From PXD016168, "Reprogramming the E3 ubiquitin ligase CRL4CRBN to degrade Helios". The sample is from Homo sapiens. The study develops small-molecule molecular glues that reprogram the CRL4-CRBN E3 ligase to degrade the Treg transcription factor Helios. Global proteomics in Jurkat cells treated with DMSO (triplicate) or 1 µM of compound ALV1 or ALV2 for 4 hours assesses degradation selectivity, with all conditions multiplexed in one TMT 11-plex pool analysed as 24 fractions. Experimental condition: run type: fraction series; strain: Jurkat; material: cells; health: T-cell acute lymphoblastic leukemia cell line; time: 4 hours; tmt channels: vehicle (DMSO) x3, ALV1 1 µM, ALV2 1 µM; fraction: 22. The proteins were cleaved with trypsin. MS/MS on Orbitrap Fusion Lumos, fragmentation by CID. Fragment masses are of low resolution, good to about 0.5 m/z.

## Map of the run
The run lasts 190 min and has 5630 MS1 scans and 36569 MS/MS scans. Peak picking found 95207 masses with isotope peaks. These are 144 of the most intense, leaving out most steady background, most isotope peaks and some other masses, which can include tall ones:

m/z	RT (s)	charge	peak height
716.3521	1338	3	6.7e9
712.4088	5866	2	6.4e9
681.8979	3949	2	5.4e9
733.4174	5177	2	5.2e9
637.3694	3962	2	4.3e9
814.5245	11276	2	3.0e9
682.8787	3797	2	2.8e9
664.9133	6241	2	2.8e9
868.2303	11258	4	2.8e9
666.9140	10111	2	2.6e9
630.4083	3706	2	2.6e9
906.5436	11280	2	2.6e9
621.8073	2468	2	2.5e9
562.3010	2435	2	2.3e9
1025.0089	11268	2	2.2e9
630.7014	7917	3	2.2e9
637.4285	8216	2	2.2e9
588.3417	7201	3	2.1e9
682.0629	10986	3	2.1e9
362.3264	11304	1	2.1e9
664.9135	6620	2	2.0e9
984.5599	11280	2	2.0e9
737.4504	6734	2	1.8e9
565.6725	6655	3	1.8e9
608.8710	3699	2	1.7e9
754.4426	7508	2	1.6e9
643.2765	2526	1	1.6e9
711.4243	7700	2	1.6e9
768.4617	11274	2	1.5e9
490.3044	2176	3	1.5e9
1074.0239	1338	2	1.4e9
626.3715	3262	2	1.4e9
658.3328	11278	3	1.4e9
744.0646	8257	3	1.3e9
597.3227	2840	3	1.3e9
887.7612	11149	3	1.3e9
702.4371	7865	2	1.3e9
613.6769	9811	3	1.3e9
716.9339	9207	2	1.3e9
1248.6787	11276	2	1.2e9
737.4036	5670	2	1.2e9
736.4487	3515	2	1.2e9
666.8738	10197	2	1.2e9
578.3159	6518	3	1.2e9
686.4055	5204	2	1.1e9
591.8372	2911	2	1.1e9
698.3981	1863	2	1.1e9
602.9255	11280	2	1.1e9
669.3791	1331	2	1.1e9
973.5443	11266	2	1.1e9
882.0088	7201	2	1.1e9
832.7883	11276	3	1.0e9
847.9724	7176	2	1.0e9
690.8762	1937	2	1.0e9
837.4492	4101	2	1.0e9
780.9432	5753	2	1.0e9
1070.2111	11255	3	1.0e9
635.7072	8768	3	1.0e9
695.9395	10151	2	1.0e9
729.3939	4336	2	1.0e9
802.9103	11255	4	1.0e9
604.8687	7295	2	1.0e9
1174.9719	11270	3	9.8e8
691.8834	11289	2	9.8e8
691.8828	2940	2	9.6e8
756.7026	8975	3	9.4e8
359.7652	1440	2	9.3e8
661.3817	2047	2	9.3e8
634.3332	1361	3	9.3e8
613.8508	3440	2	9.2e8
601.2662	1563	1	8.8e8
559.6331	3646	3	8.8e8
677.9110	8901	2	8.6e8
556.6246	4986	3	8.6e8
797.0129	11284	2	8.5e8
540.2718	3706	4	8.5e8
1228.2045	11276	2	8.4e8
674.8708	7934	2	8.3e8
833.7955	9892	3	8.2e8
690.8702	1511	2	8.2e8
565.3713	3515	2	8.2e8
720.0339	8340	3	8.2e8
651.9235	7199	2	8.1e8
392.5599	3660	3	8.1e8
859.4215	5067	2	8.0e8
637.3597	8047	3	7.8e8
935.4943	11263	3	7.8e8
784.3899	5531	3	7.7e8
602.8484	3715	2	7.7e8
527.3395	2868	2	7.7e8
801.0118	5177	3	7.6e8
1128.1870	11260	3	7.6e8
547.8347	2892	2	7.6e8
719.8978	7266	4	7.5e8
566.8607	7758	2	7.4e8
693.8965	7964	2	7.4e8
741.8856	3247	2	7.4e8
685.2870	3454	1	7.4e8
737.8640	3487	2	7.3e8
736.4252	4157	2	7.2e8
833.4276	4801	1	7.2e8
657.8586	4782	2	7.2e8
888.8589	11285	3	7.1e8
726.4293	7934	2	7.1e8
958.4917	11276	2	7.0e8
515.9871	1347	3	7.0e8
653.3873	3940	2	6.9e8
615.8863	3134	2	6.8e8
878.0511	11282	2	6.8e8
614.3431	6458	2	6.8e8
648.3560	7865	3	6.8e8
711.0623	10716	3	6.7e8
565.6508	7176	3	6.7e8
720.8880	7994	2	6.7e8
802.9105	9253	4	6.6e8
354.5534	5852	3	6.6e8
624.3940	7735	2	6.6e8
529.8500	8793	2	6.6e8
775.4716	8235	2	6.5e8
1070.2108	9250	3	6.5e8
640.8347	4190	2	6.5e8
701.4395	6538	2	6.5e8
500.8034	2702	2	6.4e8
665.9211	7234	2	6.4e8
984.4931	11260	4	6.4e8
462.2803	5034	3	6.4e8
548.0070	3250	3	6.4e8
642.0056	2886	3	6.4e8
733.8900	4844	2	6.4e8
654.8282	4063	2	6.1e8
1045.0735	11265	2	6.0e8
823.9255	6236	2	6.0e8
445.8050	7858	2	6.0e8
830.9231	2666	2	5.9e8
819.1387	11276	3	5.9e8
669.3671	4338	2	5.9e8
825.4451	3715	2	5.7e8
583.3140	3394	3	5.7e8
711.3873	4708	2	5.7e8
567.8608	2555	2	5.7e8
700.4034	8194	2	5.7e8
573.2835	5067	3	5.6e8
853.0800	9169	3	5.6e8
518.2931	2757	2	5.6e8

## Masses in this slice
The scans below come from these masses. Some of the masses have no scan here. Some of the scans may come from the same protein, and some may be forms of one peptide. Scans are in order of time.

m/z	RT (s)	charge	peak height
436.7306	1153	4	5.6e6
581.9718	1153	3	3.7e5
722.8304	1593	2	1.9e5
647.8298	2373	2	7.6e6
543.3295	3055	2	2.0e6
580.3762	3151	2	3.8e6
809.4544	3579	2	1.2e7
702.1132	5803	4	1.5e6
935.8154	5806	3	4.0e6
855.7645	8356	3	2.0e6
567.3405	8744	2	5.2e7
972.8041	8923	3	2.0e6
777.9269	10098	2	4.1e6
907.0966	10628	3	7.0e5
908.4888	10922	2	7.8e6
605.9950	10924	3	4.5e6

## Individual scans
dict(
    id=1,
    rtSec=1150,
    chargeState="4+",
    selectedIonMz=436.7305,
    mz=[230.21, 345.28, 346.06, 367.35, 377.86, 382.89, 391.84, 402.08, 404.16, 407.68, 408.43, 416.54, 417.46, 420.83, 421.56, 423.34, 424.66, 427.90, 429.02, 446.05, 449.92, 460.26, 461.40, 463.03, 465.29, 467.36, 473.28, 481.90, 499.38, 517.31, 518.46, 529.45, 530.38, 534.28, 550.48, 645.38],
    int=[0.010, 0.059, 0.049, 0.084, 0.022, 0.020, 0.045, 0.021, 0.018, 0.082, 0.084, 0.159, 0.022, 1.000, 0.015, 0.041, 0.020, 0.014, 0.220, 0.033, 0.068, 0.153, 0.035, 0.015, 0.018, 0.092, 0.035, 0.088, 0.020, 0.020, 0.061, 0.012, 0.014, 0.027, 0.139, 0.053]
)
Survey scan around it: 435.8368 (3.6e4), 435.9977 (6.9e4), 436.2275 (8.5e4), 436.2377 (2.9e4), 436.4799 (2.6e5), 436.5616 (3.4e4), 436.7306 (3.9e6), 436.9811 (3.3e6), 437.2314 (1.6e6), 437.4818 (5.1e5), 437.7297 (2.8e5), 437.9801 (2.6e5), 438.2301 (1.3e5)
First choice: (tmt)-DDGQHM(ox)WRPK(tmt) (prob. 99%)
Peak identities:
m/z 345.28: b1
m/z 367.35: y6(3+)
m/z 391.84: b5(2+)
m/z 408.43: y4(2+)
m/z 429.02: y8(3+)
m/z 460.26: b2
m/z 461.40: b2 isotope
m/z 467.36: y9(3+)
m/z 473.28: y2
m/z 481.90: y5(2+)
m/z 550.48: y6(2+)
m/z 645.38: b4

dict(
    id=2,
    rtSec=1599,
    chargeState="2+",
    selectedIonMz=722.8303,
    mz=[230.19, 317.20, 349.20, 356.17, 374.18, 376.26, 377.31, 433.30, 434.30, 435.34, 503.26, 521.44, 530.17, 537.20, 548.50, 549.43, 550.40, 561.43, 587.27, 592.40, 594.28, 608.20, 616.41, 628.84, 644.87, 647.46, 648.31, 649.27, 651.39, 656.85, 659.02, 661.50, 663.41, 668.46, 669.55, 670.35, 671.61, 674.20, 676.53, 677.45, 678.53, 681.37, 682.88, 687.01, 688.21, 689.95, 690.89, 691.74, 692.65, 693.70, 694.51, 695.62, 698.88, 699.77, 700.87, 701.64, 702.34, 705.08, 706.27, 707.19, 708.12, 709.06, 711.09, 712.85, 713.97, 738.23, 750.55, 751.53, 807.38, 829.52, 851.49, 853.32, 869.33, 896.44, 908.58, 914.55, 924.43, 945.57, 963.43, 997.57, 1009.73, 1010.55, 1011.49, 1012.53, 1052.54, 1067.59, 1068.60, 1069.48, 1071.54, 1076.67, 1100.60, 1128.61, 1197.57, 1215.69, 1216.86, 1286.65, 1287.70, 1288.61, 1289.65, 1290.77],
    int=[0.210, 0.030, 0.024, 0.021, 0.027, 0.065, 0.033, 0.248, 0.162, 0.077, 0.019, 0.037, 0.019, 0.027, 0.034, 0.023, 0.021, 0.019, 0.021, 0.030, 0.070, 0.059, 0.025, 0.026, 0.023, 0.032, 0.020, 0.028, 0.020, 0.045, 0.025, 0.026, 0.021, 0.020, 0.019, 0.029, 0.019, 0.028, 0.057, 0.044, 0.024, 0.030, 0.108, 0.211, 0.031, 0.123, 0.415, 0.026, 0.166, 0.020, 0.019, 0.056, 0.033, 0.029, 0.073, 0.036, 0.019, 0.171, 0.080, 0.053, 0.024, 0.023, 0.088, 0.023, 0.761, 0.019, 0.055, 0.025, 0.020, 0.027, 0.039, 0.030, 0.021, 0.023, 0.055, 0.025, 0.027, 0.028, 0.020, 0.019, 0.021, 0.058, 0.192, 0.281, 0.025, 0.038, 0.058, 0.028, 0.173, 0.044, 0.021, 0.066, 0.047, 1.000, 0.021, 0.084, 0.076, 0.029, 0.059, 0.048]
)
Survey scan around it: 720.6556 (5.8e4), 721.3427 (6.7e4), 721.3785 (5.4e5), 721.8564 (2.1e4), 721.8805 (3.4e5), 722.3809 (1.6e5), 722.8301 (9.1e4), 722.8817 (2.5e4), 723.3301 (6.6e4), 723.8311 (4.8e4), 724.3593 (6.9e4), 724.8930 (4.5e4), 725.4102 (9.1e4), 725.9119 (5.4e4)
First choice: no peptide assigned

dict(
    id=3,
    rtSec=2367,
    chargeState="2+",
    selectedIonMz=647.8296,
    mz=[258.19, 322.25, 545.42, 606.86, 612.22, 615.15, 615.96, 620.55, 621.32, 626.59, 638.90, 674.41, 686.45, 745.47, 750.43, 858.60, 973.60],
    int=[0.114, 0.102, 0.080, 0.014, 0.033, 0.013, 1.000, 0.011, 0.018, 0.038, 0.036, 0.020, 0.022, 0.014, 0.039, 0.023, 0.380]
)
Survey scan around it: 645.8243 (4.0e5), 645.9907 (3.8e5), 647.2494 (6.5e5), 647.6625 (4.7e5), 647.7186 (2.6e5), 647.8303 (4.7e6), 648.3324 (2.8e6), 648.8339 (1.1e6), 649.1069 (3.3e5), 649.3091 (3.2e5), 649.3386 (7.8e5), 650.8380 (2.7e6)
First choice: (tmt)-SLDEAIDM(ox)R (prob. 99%)
Peak identities:
m/z 322.25: y2
m/z 545.42: b3
m/z 638.90: precursor-18(2+)
m/z 674.41: b4
m/z 745.47: b5
m/z 750.43: y6
m/z 858.60: b6
m/z 973.60: b7

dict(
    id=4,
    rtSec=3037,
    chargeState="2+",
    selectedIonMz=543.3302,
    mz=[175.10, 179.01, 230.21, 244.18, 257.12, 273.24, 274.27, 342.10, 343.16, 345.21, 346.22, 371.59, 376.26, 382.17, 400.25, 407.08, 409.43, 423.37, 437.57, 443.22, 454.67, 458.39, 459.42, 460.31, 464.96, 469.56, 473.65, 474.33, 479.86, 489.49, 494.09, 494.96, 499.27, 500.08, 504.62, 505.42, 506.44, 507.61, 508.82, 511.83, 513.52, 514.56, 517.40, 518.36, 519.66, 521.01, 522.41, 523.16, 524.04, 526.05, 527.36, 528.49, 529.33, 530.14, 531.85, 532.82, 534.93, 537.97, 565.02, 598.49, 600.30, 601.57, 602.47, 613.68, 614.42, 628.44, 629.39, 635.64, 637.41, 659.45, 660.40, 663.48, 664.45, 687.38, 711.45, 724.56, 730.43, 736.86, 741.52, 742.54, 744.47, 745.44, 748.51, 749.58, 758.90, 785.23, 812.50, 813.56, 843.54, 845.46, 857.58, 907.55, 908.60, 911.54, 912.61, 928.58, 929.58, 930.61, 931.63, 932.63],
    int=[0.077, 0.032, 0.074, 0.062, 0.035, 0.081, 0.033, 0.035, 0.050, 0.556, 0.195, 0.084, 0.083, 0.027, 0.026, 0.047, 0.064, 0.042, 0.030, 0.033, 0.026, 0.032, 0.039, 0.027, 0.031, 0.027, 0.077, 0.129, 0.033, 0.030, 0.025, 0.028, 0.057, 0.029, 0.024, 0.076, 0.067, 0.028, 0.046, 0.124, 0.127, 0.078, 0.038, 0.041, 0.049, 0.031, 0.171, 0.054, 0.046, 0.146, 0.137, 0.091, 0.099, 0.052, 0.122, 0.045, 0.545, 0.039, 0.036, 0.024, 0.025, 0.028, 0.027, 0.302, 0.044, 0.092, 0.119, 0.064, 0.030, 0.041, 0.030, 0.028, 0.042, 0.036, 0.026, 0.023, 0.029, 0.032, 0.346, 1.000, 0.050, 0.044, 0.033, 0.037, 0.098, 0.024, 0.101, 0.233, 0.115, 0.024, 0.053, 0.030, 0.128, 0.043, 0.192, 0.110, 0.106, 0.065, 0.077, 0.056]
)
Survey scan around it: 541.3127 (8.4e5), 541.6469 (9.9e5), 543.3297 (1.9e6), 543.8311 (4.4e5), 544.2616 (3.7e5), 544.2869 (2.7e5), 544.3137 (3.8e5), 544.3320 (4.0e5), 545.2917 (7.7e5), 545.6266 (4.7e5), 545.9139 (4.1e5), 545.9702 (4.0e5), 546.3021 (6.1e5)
First choice: (tmt)-DPSVLAVR (prob. 95%)
Peak identities:
m/z 175.10: y1
m/z 274.27: y2
m/z 345.21: b1 or y3
m/z 458.39: y4
m/z 529.33: b3
m/z 628.44: b4
m/z 741.52: y7
m/z 812.50: b6
m/z 911.54: b7

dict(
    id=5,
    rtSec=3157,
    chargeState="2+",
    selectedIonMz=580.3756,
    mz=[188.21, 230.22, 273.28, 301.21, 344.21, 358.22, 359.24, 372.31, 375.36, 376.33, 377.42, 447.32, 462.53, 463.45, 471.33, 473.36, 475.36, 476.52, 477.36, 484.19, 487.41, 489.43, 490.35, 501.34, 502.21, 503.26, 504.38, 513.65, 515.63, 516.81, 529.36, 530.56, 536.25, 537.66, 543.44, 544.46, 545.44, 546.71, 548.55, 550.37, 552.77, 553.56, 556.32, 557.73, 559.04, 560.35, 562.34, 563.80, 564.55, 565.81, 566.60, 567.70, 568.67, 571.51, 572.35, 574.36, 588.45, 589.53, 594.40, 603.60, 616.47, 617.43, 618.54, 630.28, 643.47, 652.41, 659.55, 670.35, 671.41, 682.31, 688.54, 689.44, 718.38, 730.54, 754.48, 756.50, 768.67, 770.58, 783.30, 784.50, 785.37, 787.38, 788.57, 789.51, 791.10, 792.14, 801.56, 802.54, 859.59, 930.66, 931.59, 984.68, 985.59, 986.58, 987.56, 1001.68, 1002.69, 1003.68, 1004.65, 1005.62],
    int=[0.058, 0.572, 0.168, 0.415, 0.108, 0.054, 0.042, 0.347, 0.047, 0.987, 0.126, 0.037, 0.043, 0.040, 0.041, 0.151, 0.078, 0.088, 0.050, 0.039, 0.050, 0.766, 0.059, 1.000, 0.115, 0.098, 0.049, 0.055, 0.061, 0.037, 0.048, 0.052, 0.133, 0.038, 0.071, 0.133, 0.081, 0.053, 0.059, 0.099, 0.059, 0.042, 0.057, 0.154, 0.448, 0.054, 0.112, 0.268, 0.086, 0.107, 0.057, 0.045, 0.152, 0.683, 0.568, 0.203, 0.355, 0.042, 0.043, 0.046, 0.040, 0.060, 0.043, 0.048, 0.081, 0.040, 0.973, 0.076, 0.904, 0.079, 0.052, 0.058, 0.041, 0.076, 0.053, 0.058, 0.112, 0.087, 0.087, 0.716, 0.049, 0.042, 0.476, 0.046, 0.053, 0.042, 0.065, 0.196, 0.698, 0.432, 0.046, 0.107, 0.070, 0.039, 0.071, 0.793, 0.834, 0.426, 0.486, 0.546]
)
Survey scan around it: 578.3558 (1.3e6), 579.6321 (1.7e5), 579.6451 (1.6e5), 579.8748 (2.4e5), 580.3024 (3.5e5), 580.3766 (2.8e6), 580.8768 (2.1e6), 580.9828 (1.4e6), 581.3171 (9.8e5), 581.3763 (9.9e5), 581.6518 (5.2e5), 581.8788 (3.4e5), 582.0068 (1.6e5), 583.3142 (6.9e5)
First choice: (tmt)-AAEAVLK(tmt) (prob. 95%); alternatively (tmt)-AAEVALK(tmt) (prob. 5%)
More than one sequence is compatible with the scan.
Peak identities under the best match:
m/z 273.28: a1
m/z 301.21: b1
m/z 344.21: a2
m/z 372.31: b2
m/z 376.33: y1
m/z 377.42: y1 isotope
m/z 473.36: a3
m/z 489.43: y2
m/z 490.35: y2 isotope
m/z 501.34: b3
m/z 502.21: b3 isotope
m/z 571.51: precursor-18(2+)
m/z 588.45: y3
m/z 589.53: y3 isotope
m/z 643.47: a5
m/z 659.55: y4
m/z 671.41: b5
m/z 756.50: a6
m/z 770.58: y5-18
m/z 784.50: b6
m/z 785.37: b6 isotope
m/z 788.57: y5
m/z 789.51: y5 isotope
m/z 859.59: y6

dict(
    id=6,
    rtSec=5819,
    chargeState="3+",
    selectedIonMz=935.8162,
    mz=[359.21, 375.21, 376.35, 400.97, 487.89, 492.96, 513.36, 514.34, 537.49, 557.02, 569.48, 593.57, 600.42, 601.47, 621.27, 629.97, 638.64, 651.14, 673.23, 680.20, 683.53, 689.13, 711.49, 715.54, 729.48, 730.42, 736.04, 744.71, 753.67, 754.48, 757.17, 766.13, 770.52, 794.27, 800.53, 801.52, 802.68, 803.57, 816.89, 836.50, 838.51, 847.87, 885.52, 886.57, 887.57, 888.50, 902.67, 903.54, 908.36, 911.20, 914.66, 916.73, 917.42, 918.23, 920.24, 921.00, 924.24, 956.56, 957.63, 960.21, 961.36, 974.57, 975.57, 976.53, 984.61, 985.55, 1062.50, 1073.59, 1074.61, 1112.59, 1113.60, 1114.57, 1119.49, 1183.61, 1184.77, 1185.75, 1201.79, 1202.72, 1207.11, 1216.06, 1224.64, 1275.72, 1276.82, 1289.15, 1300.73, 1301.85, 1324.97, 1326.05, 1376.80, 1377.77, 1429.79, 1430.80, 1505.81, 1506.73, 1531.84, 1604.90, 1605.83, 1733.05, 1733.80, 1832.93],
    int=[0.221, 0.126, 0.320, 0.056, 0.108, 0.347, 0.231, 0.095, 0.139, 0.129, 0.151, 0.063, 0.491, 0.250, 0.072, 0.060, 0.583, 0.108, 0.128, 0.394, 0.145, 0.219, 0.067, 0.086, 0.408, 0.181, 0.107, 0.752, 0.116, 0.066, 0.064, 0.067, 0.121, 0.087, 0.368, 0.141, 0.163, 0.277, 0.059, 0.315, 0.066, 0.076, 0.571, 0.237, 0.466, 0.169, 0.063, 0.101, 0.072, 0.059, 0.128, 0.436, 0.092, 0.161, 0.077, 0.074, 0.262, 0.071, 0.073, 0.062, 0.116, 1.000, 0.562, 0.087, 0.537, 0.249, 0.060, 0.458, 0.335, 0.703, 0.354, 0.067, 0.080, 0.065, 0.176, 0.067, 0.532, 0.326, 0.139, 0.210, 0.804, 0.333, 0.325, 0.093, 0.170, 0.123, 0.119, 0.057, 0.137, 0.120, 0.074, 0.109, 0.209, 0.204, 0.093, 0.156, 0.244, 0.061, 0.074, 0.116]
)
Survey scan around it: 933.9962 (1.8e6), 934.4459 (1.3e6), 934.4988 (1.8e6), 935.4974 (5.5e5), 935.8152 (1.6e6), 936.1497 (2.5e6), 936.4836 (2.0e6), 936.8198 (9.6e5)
First choice: (tmt)-EPLNSDVQYTEVQVSSAESHK(tmt) (prob. 99%)
Peak identities:
m/z 359.21: b1
m/z 376.35: y1
m/z 400.97: y5(2+)
m/z 487.89: y7(2+)
m/z 492.96: b7(2+)
m/z 513.36: y2
m/z 514.34: y2 isotope
m/z 537.49: y8(2+)
m/z 557.02: b8(2+)
m/z 569.48: b3
m/z 600.42: y3
m/z 601.47: y3 isotope
m/z 651.14: y10(2+)
m/z 683.53: b4
m/z 689.13: b10(2+)
m/z 711.49: y4-18
m/z 715.54: y11(2+)
m/z 729.48: y4
m/z 730.42: y4 isotope
m/z 744.71: b11-18(2+)
m/z 753.67: b11(2+)
m/z 757.17: y12-18(2+)
m/z 766.13: y12(2+)
m/z 770.52: b5
m/z 800.53: y5
m/z 801.52: y5 isotope
m/z 838.51: y13-18(2+)
m/z 885.52: b6
m/z 886.57: b6 isotope
m/z 887.57: y6
m/z 888.50: y6 isotope
m/z 902.67: y14-18(2+)
m/z 916.73: b14(2+)
m/z 957.63: y7-17
m/z 960.21: b15(2+)
m/z 961.36: y15(2+)
m/z 974.57: y7
m/z 975.57: y7 isotope
m/z 984.61: b7
m/z 985.55: b7 isotope
m/z 1073.59: y8
m/z 1074.61: y8 isotope
m/z 1112.59: b8
m/z 1113.60: b8 isotope
m/z 1119.49: y18(2+)
m/z 1183.61: y9-18
m/z 1184.77: y9-17
m/z 1185.75: y9-17 isotope
m/z 1201.79: y9
m/z 1202.72: y9 isotope
m/z 1275.72: b9
m/z 1276.82: b9 isotope
m/z 1300.73: y10
m/z 1301.85: y10 isotope
m/z 1376.80: b10
m/z 1377.77: b10 isotope
m/z 1429.79: y11
m/z 1505.81: b11
m/z 1506.73: b11 isotope
m/z 1604.90: b12
m/z 1733.05: b13

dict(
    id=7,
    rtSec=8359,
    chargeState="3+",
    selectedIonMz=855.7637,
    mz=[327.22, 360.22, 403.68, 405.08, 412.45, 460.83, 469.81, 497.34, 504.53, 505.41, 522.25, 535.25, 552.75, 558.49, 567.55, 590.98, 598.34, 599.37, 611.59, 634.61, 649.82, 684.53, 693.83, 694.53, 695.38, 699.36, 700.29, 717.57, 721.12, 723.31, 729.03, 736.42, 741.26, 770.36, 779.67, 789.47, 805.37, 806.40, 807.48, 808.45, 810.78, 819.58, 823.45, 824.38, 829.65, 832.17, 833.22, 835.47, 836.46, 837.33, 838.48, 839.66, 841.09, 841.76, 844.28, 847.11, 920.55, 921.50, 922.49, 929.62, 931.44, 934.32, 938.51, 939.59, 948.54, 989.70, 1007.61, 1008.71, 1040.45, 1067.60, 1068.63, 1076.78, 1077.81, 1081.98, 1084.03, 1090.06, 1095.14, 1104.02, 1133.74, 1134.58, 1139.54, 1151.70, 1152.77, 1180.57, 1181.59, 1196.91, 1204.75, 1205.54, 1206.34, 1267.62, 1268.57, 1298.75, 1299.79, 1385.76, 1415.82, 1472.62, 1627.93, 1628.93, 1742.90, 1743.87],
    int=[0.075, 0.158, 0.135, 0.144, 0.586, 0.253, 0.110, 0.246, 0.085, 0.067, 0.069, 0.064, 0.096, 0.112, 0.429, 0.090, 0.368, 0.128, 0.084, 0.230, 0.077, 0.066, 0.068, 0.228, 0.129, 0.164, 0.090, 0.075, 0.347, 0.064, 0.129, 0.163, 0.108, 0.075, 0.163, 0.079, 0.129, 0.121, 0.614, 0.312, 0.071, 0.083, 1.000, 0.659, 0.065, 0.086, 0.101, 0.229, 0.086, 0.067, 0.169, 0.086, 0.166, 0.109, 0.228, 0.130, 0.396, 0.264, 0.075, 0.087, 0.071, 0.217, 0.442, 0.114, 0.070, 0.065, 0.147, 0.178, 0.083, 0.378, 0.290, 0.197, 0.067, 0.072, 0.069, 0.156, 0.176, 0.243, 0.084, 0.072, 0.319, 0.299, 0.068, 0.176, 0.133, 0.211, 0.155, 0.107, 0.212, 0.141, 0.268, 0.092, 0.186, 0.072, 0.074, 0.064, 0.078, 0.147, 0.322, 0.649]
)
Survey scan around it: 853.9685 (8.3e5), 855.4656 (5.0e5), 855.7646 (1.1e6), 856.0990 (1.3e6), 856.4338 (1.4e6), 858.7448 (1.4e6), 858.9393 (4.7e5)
First choice: (tmt)-YETALLSSGFSLEDPQTHANR (prob. 99%)
Peak identities:
m/z 360.22: y3
m/z 412.45: y7(2+)
m/z 469.81: y8(2+)
m/z 497.34: y4
m/z 522.25: b2
m/z 590.98: y10(2+)
m/z 598.34: y5
m/z 599.37: y5 isotope
m/z 634.61: y11(2+)
m/z 649.82: b10(2+)
m/z 684.53: b11-18(2+)
m/z 694.53: b4
m/z 695.38: b4 isotope
m/z 736.42: y13(2+)
m/z 789.47: b5-18
m/z 805.37: y7-18 or b13-18(2+)
m/z 807.48: b5
m/z 808.45: b5 isotope
m/z 823.45: y7
m/z 824.38: y7 isotope
m/z 920.55: b6 or b15(2+)
m/z 938.51: y8
m/z 939.59: y8 isotope
m/z 989.70: b7-18
m/z 1007.61: b7
m/z 1067.60: y9
m/z 1068.63: y9 isotope
m/z 1104.02: b18(2+)
m/z 1133.74: b9-18
m/z 1134.58: b9-18 isotope
m/z 1139.54: b19(2+)
m/z 1151.70: b9
m/z 1152.77: b9 isotope
m/z 1180.57: y10
m/z 1181.59: y10 isotope
m/z 1267.62: y11
m/z 1298.75: b10
m/z 1385.76: b11
m/z 1627.93: b13
m/z 1742.90: b14

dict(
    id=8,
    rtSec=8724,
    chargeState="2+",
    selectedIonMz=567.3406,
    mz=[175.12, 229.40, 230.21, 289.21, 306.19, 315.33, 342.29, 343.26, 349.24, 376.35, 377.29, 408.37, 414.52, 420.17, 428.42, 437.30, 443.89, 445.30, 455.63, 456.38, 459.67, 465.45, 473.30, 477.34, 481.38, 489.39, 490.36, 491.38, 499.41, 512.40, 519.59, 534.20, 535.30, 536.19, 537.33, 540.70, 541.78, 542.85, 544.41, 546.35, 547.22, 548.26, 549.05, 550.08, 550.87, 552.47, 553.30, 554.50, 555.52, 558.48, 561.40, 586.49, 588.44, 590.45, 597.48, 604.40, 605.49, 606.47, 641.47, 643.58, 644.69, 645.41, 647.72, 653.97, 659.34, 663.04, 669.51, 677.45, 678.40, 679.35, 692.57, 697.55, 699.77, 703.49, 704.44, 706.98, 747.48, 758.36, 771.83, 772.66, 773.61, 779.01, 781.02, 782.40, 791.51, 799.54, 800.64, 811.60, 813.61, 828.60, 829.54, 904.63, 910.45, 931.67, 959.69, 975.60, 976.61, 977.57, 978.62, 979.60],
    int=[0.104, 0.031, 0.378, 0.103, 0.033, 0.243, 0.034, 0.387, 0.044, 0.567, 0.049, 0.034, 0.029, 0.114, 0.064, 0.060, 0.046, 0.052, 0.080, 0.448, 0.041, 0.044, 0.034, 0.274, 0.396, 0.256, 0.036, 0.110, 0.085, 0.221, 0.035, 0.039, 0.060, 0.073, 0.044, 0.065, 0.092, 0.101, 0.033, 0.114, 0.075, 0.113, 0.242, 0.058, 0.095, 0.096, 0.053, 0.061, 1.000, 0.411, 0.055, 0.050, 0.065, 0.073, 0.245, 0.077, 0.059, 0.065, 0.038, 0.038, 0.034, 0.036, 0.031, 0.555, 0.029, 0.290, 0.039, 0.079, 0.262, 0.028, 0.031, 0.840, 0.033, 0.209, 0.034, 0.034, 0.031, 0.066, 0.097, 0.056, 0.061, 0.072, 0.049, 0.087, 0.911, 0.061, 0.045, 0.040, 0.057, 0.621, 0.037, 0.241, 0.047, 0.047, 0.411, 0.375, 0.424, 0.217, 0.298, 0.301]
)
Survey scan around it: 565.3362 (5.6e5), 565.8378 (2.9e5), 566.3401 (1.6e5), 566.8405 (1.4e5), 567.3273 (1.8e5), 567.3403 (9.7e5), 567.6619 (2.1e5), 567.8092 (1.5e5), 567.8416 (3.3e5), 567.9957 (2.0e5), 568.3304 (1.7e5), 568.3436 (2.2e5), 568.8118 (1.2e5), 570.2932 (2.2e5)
First choice: (tmt)-IILQMMR (prob. 90%)
Peak identities:
m/z 175.12: y1
m/z 289.21: y2-17
m/z 306.19: y2
m/z 315.33: a1
m/z 343.26: b1
m/z 420.17: y3-17
m/z 428.42: a2
m/z 437.30: y3
m/z 456.38: b2
m/z 548.26: y4-17
m/z 552.47: b3-17
m/z 558.48: precursor-18(2+)
m/z 669.51: a4
m/z 678.40: y5
m/z 679.35: y5 isotope
m/z 697.55: b4
m/z 791.51: y6
m/z 811.60: b5-17
m/z 828.60: b5
m/z 829.54: b5 isotope
m/z 931.67: a6
m/z 959.69: b6

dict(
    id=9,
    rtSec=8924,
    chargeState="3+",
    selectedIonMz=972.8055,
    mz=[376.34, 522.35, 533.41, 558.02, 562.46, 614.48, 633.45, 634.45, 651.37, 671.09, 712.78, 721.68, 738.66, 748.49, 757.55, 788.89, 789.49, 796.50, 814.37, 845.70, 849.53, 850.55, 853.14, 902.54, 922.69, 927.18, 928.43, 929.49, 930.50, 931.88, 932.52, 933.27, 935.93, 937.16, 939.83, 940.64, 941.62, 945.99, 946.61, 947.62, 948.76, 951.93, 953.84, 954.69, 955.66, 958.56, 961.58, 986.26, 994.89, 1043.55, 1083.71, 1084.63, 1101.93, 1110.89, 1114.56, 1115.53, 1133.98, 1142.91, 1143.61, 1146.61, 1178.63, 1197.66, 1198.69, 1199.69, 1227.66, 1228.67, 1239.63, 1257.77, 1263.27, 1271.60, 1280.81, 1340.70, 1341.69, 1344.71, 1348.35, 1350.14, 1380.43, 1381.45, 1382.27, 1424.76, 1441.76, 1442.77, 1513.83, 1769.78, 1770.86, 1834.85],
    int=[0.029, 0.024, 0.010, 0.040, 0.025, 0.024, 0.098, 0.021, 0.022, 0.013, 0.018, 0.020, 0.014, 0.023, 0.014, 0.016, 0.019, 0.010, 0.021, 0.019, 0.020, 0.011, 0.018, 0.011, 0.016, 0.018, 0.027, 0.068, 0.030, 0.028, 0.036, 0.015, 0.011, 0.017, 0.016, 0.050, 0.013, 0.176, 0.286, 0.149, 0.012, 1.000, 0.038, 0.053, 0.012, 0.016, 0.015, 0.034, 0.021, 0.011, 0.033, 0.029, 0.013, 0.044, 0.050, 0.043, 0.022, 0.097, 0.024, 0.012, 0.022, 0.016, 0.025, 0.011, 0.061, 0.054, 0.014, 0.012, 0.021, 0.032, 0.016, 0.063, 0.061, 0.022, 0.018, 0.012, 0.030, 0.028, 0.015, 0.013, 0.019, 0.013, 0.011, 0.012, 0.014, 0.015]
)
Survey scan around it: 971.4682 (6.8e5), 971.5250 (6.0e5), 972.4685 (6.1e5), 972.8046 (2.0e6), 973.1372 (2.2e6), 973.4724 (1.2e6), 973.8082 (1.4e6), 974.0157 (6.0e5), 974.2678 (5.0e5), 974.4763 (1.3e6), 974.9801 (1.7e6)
First choice: (tmt)-YEEYDNAIITMM(ox)NHPTDAWK(tmt) (prob. 85%); alternatively (tmt)-YEEYDNAIITM(ox)MNHPTDAWK(tmt) (prob. 15%)
The peaks do not settle the modification site.
Peak identities under the best match:
m/z 376.34: y1
m/z 522.35: b2
m/z 562.46: y2
m/z 633.45: y3
m/z 634.45: y3 isotope
m/z 651.37: b3
m/z 748.49: y4
m/z 814.37: b4
m/z 929.49: b5
m/z 930.50: b5 isotope
m/z 946.61: y6
m/z 947.62: y6 isotope
m/z 1083.71: y7
m/z 1114.56: b7
m/z 1115.53: b7 isotope
m/z 1142.91: b17(2+)
m/z 1227.66: b8
m/z 1228.67: b8 isotope
m/z 1340.70: b9
m/z 1341.69: b9 isotope
m/z 1344.71: y9
m/z 1441.76: b10
m/z 1442.77: b10 isotope

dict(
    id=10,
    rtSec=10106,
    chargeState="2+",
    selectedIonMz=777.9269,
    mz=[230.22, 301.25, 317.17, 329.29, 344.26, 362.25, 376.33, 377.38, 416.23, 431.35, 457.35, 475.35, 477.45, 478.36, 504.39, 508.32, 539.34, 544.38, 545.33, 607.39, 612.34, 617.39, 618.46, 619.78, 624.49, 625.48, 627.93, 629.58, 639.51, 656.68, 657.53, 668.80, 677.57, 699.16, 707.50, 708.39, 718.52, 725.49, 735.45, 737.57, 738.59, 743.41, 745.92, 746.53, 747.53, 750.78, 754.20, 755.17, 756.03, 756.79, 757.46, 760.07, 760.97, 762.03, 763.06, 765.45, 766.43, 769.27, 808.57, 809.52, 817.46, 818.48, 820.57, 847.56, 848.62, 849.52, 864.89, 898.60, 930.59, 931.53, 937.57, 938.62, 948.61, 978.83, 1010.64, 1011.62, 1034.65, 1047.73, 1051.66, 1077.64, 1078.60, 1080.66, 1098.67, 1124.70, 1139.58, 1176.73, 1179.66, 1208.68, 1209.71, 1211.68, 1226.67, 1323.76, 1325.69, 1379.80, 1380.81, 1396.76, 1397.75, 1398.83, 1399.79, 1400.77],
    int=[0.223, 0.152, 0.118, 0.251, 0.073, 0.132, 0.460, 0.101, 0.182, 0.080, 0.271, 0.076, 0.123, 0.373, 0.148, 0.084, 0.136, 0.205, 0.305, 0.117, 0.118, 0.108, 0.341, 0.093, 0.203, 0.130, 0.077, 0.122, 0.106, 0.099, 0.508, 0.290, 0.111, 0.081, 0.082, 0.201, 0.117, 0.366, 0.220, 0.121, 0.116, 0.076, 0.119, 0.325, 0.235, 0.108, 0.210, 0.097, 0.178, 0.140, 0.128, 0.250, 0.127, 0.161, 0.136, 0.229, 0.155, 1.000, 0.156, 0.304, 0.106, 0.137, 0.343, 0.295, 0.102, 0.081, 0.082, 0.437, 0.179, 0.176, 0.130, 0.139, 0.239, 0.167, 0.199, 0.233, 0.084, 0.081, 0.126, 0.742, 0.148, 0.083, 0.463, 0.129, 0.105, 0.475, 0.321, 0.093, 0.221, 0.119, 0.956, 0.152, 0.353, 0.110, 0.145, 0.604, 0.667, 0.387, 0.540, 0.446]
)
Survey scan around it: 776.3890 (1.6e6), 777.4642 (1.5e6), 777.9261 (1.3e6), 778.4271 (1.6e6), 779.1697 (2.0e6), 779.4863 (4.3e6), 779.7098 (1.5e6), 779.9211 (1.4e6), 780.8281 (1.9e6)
First choice: (tmt)-VQSLYQEVFGR (prob. 99%)
Peak identities:
m/z 301.25: a1
m/z 329.29: b1
m/z 362.25: y3-17
m/z 457.35: b2
m/z 478.36: y4
m/z 544.38: b3
m/z 607.39: y5
m/z 629.58: a4
m/z 639.51: b4-18
m/z 657.53: b4
m/z 735.45: y6
m/z 769.27: precursor-18(2+)
m/z 820.57: b5
m/z 898.60: y7
m/z 930.59: b6-18
m/z 948.61: b6
m/z 1011.62: y8
m/z 1077.64: b7
m/z 1078.60: b7 isotope
m/z 1080.66: y9-18
m/z 1098.67: y9
m/z 1176.73: b8
m/z 1208.68: y10-18
m/z 1209.71: y10-17
m/z 1226.67: y10
m/z 1323.76: b9
m/z 1380.81: b10

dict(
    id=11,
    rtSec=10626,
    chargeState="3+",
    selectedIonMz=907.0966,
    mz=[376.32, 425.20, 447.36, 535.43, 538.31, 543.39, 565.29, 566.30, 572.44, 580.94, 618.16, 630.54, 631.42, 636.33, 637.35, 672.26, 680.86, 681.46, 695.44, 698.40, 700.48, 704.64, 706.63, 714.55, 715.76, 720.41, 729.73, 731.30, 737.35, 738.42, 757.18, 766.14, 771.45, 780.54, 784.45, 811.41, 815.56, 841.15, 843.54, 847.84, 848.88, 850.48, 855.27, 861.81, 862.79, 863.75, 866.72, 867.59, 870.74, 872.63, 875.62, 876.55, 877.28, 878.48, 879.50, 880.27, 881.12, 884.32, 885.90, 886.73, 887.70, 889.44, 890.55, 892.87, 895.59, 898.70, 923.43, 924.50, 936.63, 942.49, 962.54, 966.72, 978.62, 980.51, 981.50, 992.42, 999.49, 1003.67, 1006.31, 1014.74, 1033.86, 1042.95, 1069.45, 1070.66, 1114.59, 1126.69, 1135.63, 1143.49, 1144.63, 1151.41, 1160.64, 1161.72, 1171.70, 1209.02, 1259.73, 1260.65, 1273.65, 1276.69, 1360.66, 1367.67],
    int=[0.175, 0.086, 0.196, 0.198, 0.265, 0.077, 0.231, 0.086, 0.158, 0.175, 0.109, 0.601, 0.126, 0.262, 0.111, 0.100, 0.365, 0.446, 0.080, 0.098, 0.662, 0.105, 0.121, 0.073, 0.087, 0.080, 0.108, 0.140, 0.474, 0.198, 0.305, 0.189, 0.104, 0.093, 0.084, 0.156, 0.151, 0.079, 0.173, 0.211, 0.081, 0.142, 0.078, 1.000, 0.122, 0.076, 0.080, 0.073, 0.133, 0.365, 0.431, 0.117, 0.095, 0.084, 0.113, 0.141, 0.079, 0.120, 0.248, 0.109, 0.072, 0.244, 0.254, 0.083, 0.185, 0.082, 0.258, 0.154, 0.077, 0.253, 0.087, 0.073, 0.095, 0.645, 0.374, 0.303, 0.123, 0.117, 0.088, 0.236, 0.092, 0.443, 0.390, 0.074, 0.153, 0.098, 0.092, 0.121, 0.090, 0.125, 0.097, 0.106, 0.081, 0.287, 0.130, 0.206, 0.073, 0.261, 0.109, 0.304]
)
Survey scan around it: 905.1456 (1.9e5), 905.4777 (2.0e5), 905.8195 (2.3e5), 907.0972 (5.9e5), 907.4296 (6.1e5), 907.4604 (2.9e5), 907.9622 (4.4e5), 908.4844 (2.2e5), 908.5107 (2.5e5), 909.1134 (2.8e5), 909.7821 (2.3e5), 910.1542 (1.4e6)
First choice: (tmt)-LVTSPC(cam)C(cam)IVTS(fo)TYGWTANM(ox)ER (prob. 75%); alternatively (tmt)-LVTSPC(cam)C(cam)IVTST(fo)YGWTANM(ox)ER (prob. 10%)
The peaks do not settle the modification site.
Peak identities under the best match:
m/z 543.39: b3
m/z 565.29: y4
m/z 566.30: y4 isotope
m/z 630.54: b4
m/z 631.42: b4 isotope
m/z 636.33: y5
m/z 637.35: y5 isotope
m/z 720.41: y6-17
m/z 737.35: y6
m/z 780.54: y13(2+)
m/z 870.74: b13(2+)
m/z 923.43: y7
m/z 924.50: y7 isotope
m/z 980.51: y8
m/z 981.50: y8 isotope
m/z 992.42: b15(2+)
m/z 1042.95: b16(2+)
m/z 1143.49: y9
m/z 1144.63: y9 isotope
m/z 1160.64: b8
m/z 1259.73: b9

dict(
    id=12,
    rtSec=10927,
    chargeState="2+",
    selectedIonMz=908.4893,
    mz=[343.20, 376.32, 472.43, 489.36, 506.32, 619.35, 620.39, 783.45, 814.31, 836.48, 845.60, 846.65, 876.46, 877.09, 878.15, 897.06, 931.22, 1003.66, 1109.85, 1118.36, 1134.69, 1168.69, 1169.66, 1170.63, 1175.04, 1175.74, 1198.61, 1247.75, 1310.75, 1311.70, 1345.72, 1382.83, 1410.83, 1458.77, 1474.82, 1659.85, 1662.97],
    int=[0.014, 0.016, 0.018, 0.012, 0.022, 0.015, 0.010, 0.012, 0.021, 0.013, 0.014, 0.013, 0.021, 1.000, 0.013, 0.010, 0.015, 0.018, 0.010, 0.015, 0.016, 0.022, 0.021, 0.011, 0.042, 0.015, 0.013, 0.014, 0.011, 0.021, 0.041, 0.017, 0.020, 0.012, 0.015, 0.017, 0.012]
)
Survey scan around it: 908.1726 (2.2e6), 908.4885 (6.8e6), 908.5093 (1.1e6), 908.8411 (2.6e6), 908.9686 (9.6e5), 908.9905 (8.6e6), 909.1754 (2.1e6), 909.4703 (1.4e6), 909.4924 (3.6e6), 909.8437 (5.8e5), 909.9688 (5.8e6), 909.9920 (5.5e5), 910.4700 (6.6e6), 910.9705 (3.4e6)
First choice: (tmt)-LYIM(ox)TLGC(cam)LAPYR (prob. 90%)
Peak identities: none made

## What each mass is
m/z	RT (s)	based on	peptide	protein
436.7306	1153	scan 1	(tmt)-DDGQHM(ox)WRPK(tmt)	DGKA
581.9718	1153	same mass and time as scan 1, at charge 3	(tmt)-DDGQHM(ox)WRPK(tmt)	DGKA
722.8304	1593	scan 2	no label	-
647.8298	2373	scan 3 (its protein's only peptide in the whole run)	(tmt)-SLDEAIDM(ox)R	MSL2 (rests on one peptide)
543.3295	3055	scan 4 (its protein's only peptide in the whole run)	(tmt)-DPSVLAVR	PIK3C2B (rests on one peptide)
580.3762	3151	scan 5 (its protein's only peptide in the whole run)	(tmt)-AAEAVLK(tmt)	BCL9 (rests on one peptide)
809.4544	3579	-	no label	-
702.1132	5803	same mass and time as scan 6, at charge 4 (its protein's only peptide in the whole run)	(tmt)-EPLNSDVQYTEVQVSSAESHK(tmt)	PECAM1 (rests on one peptide)
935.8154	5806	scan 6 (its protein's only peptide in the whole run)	(tmt)-EPLNSDVQYTEVQVSSAESHK(tmt)	PECAM1 (rests on one peptide)
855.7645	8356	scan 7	(tmt)-YETALLSSGFSLEDPQTHANR	HSP90AA1
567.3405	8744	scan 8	(tmt)-IILQMMR	DGKA
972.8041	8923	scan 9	(tmt)-YEEYDNAIITMM(ox)NHPTDAWK(tmt) (site uncertain)	CLTC
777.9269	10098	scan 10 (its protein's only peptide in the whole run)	(tmt)-VQSLYQEVFGR	NFE2L1 (rests on one peptide)
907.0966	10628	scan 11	(tmt)-LVTSPC(cam)C(cam)IVTS(fo)TYGWTANM(ox)ER (site uncertain)	HSP90AA1
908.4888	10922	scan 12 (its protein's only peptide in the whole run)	(tmt)-LYIM(ox)TLGC(cam)LAPYR	NAA50 (rests on one peptide)
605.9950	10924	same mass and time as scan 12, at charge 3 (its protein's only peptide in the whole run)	(tmt)-LYIM(ox)TLGC(cam)LAPYR	NAA50 (rests on one peptide)

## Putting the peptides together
- Scans 1 and 8: 2 peptides of Diacylglycerol kinase alpha (DGKA, P23743). These scans cover residues 138-144 and 202-211 of its 735 residues.
- Scans 7 and 11: 2 peptides of Heat shock protein HSP 90-alpha (HSP90AA1, P07900). These scans cover residues 592-612 and 667-687 of its 732 residues.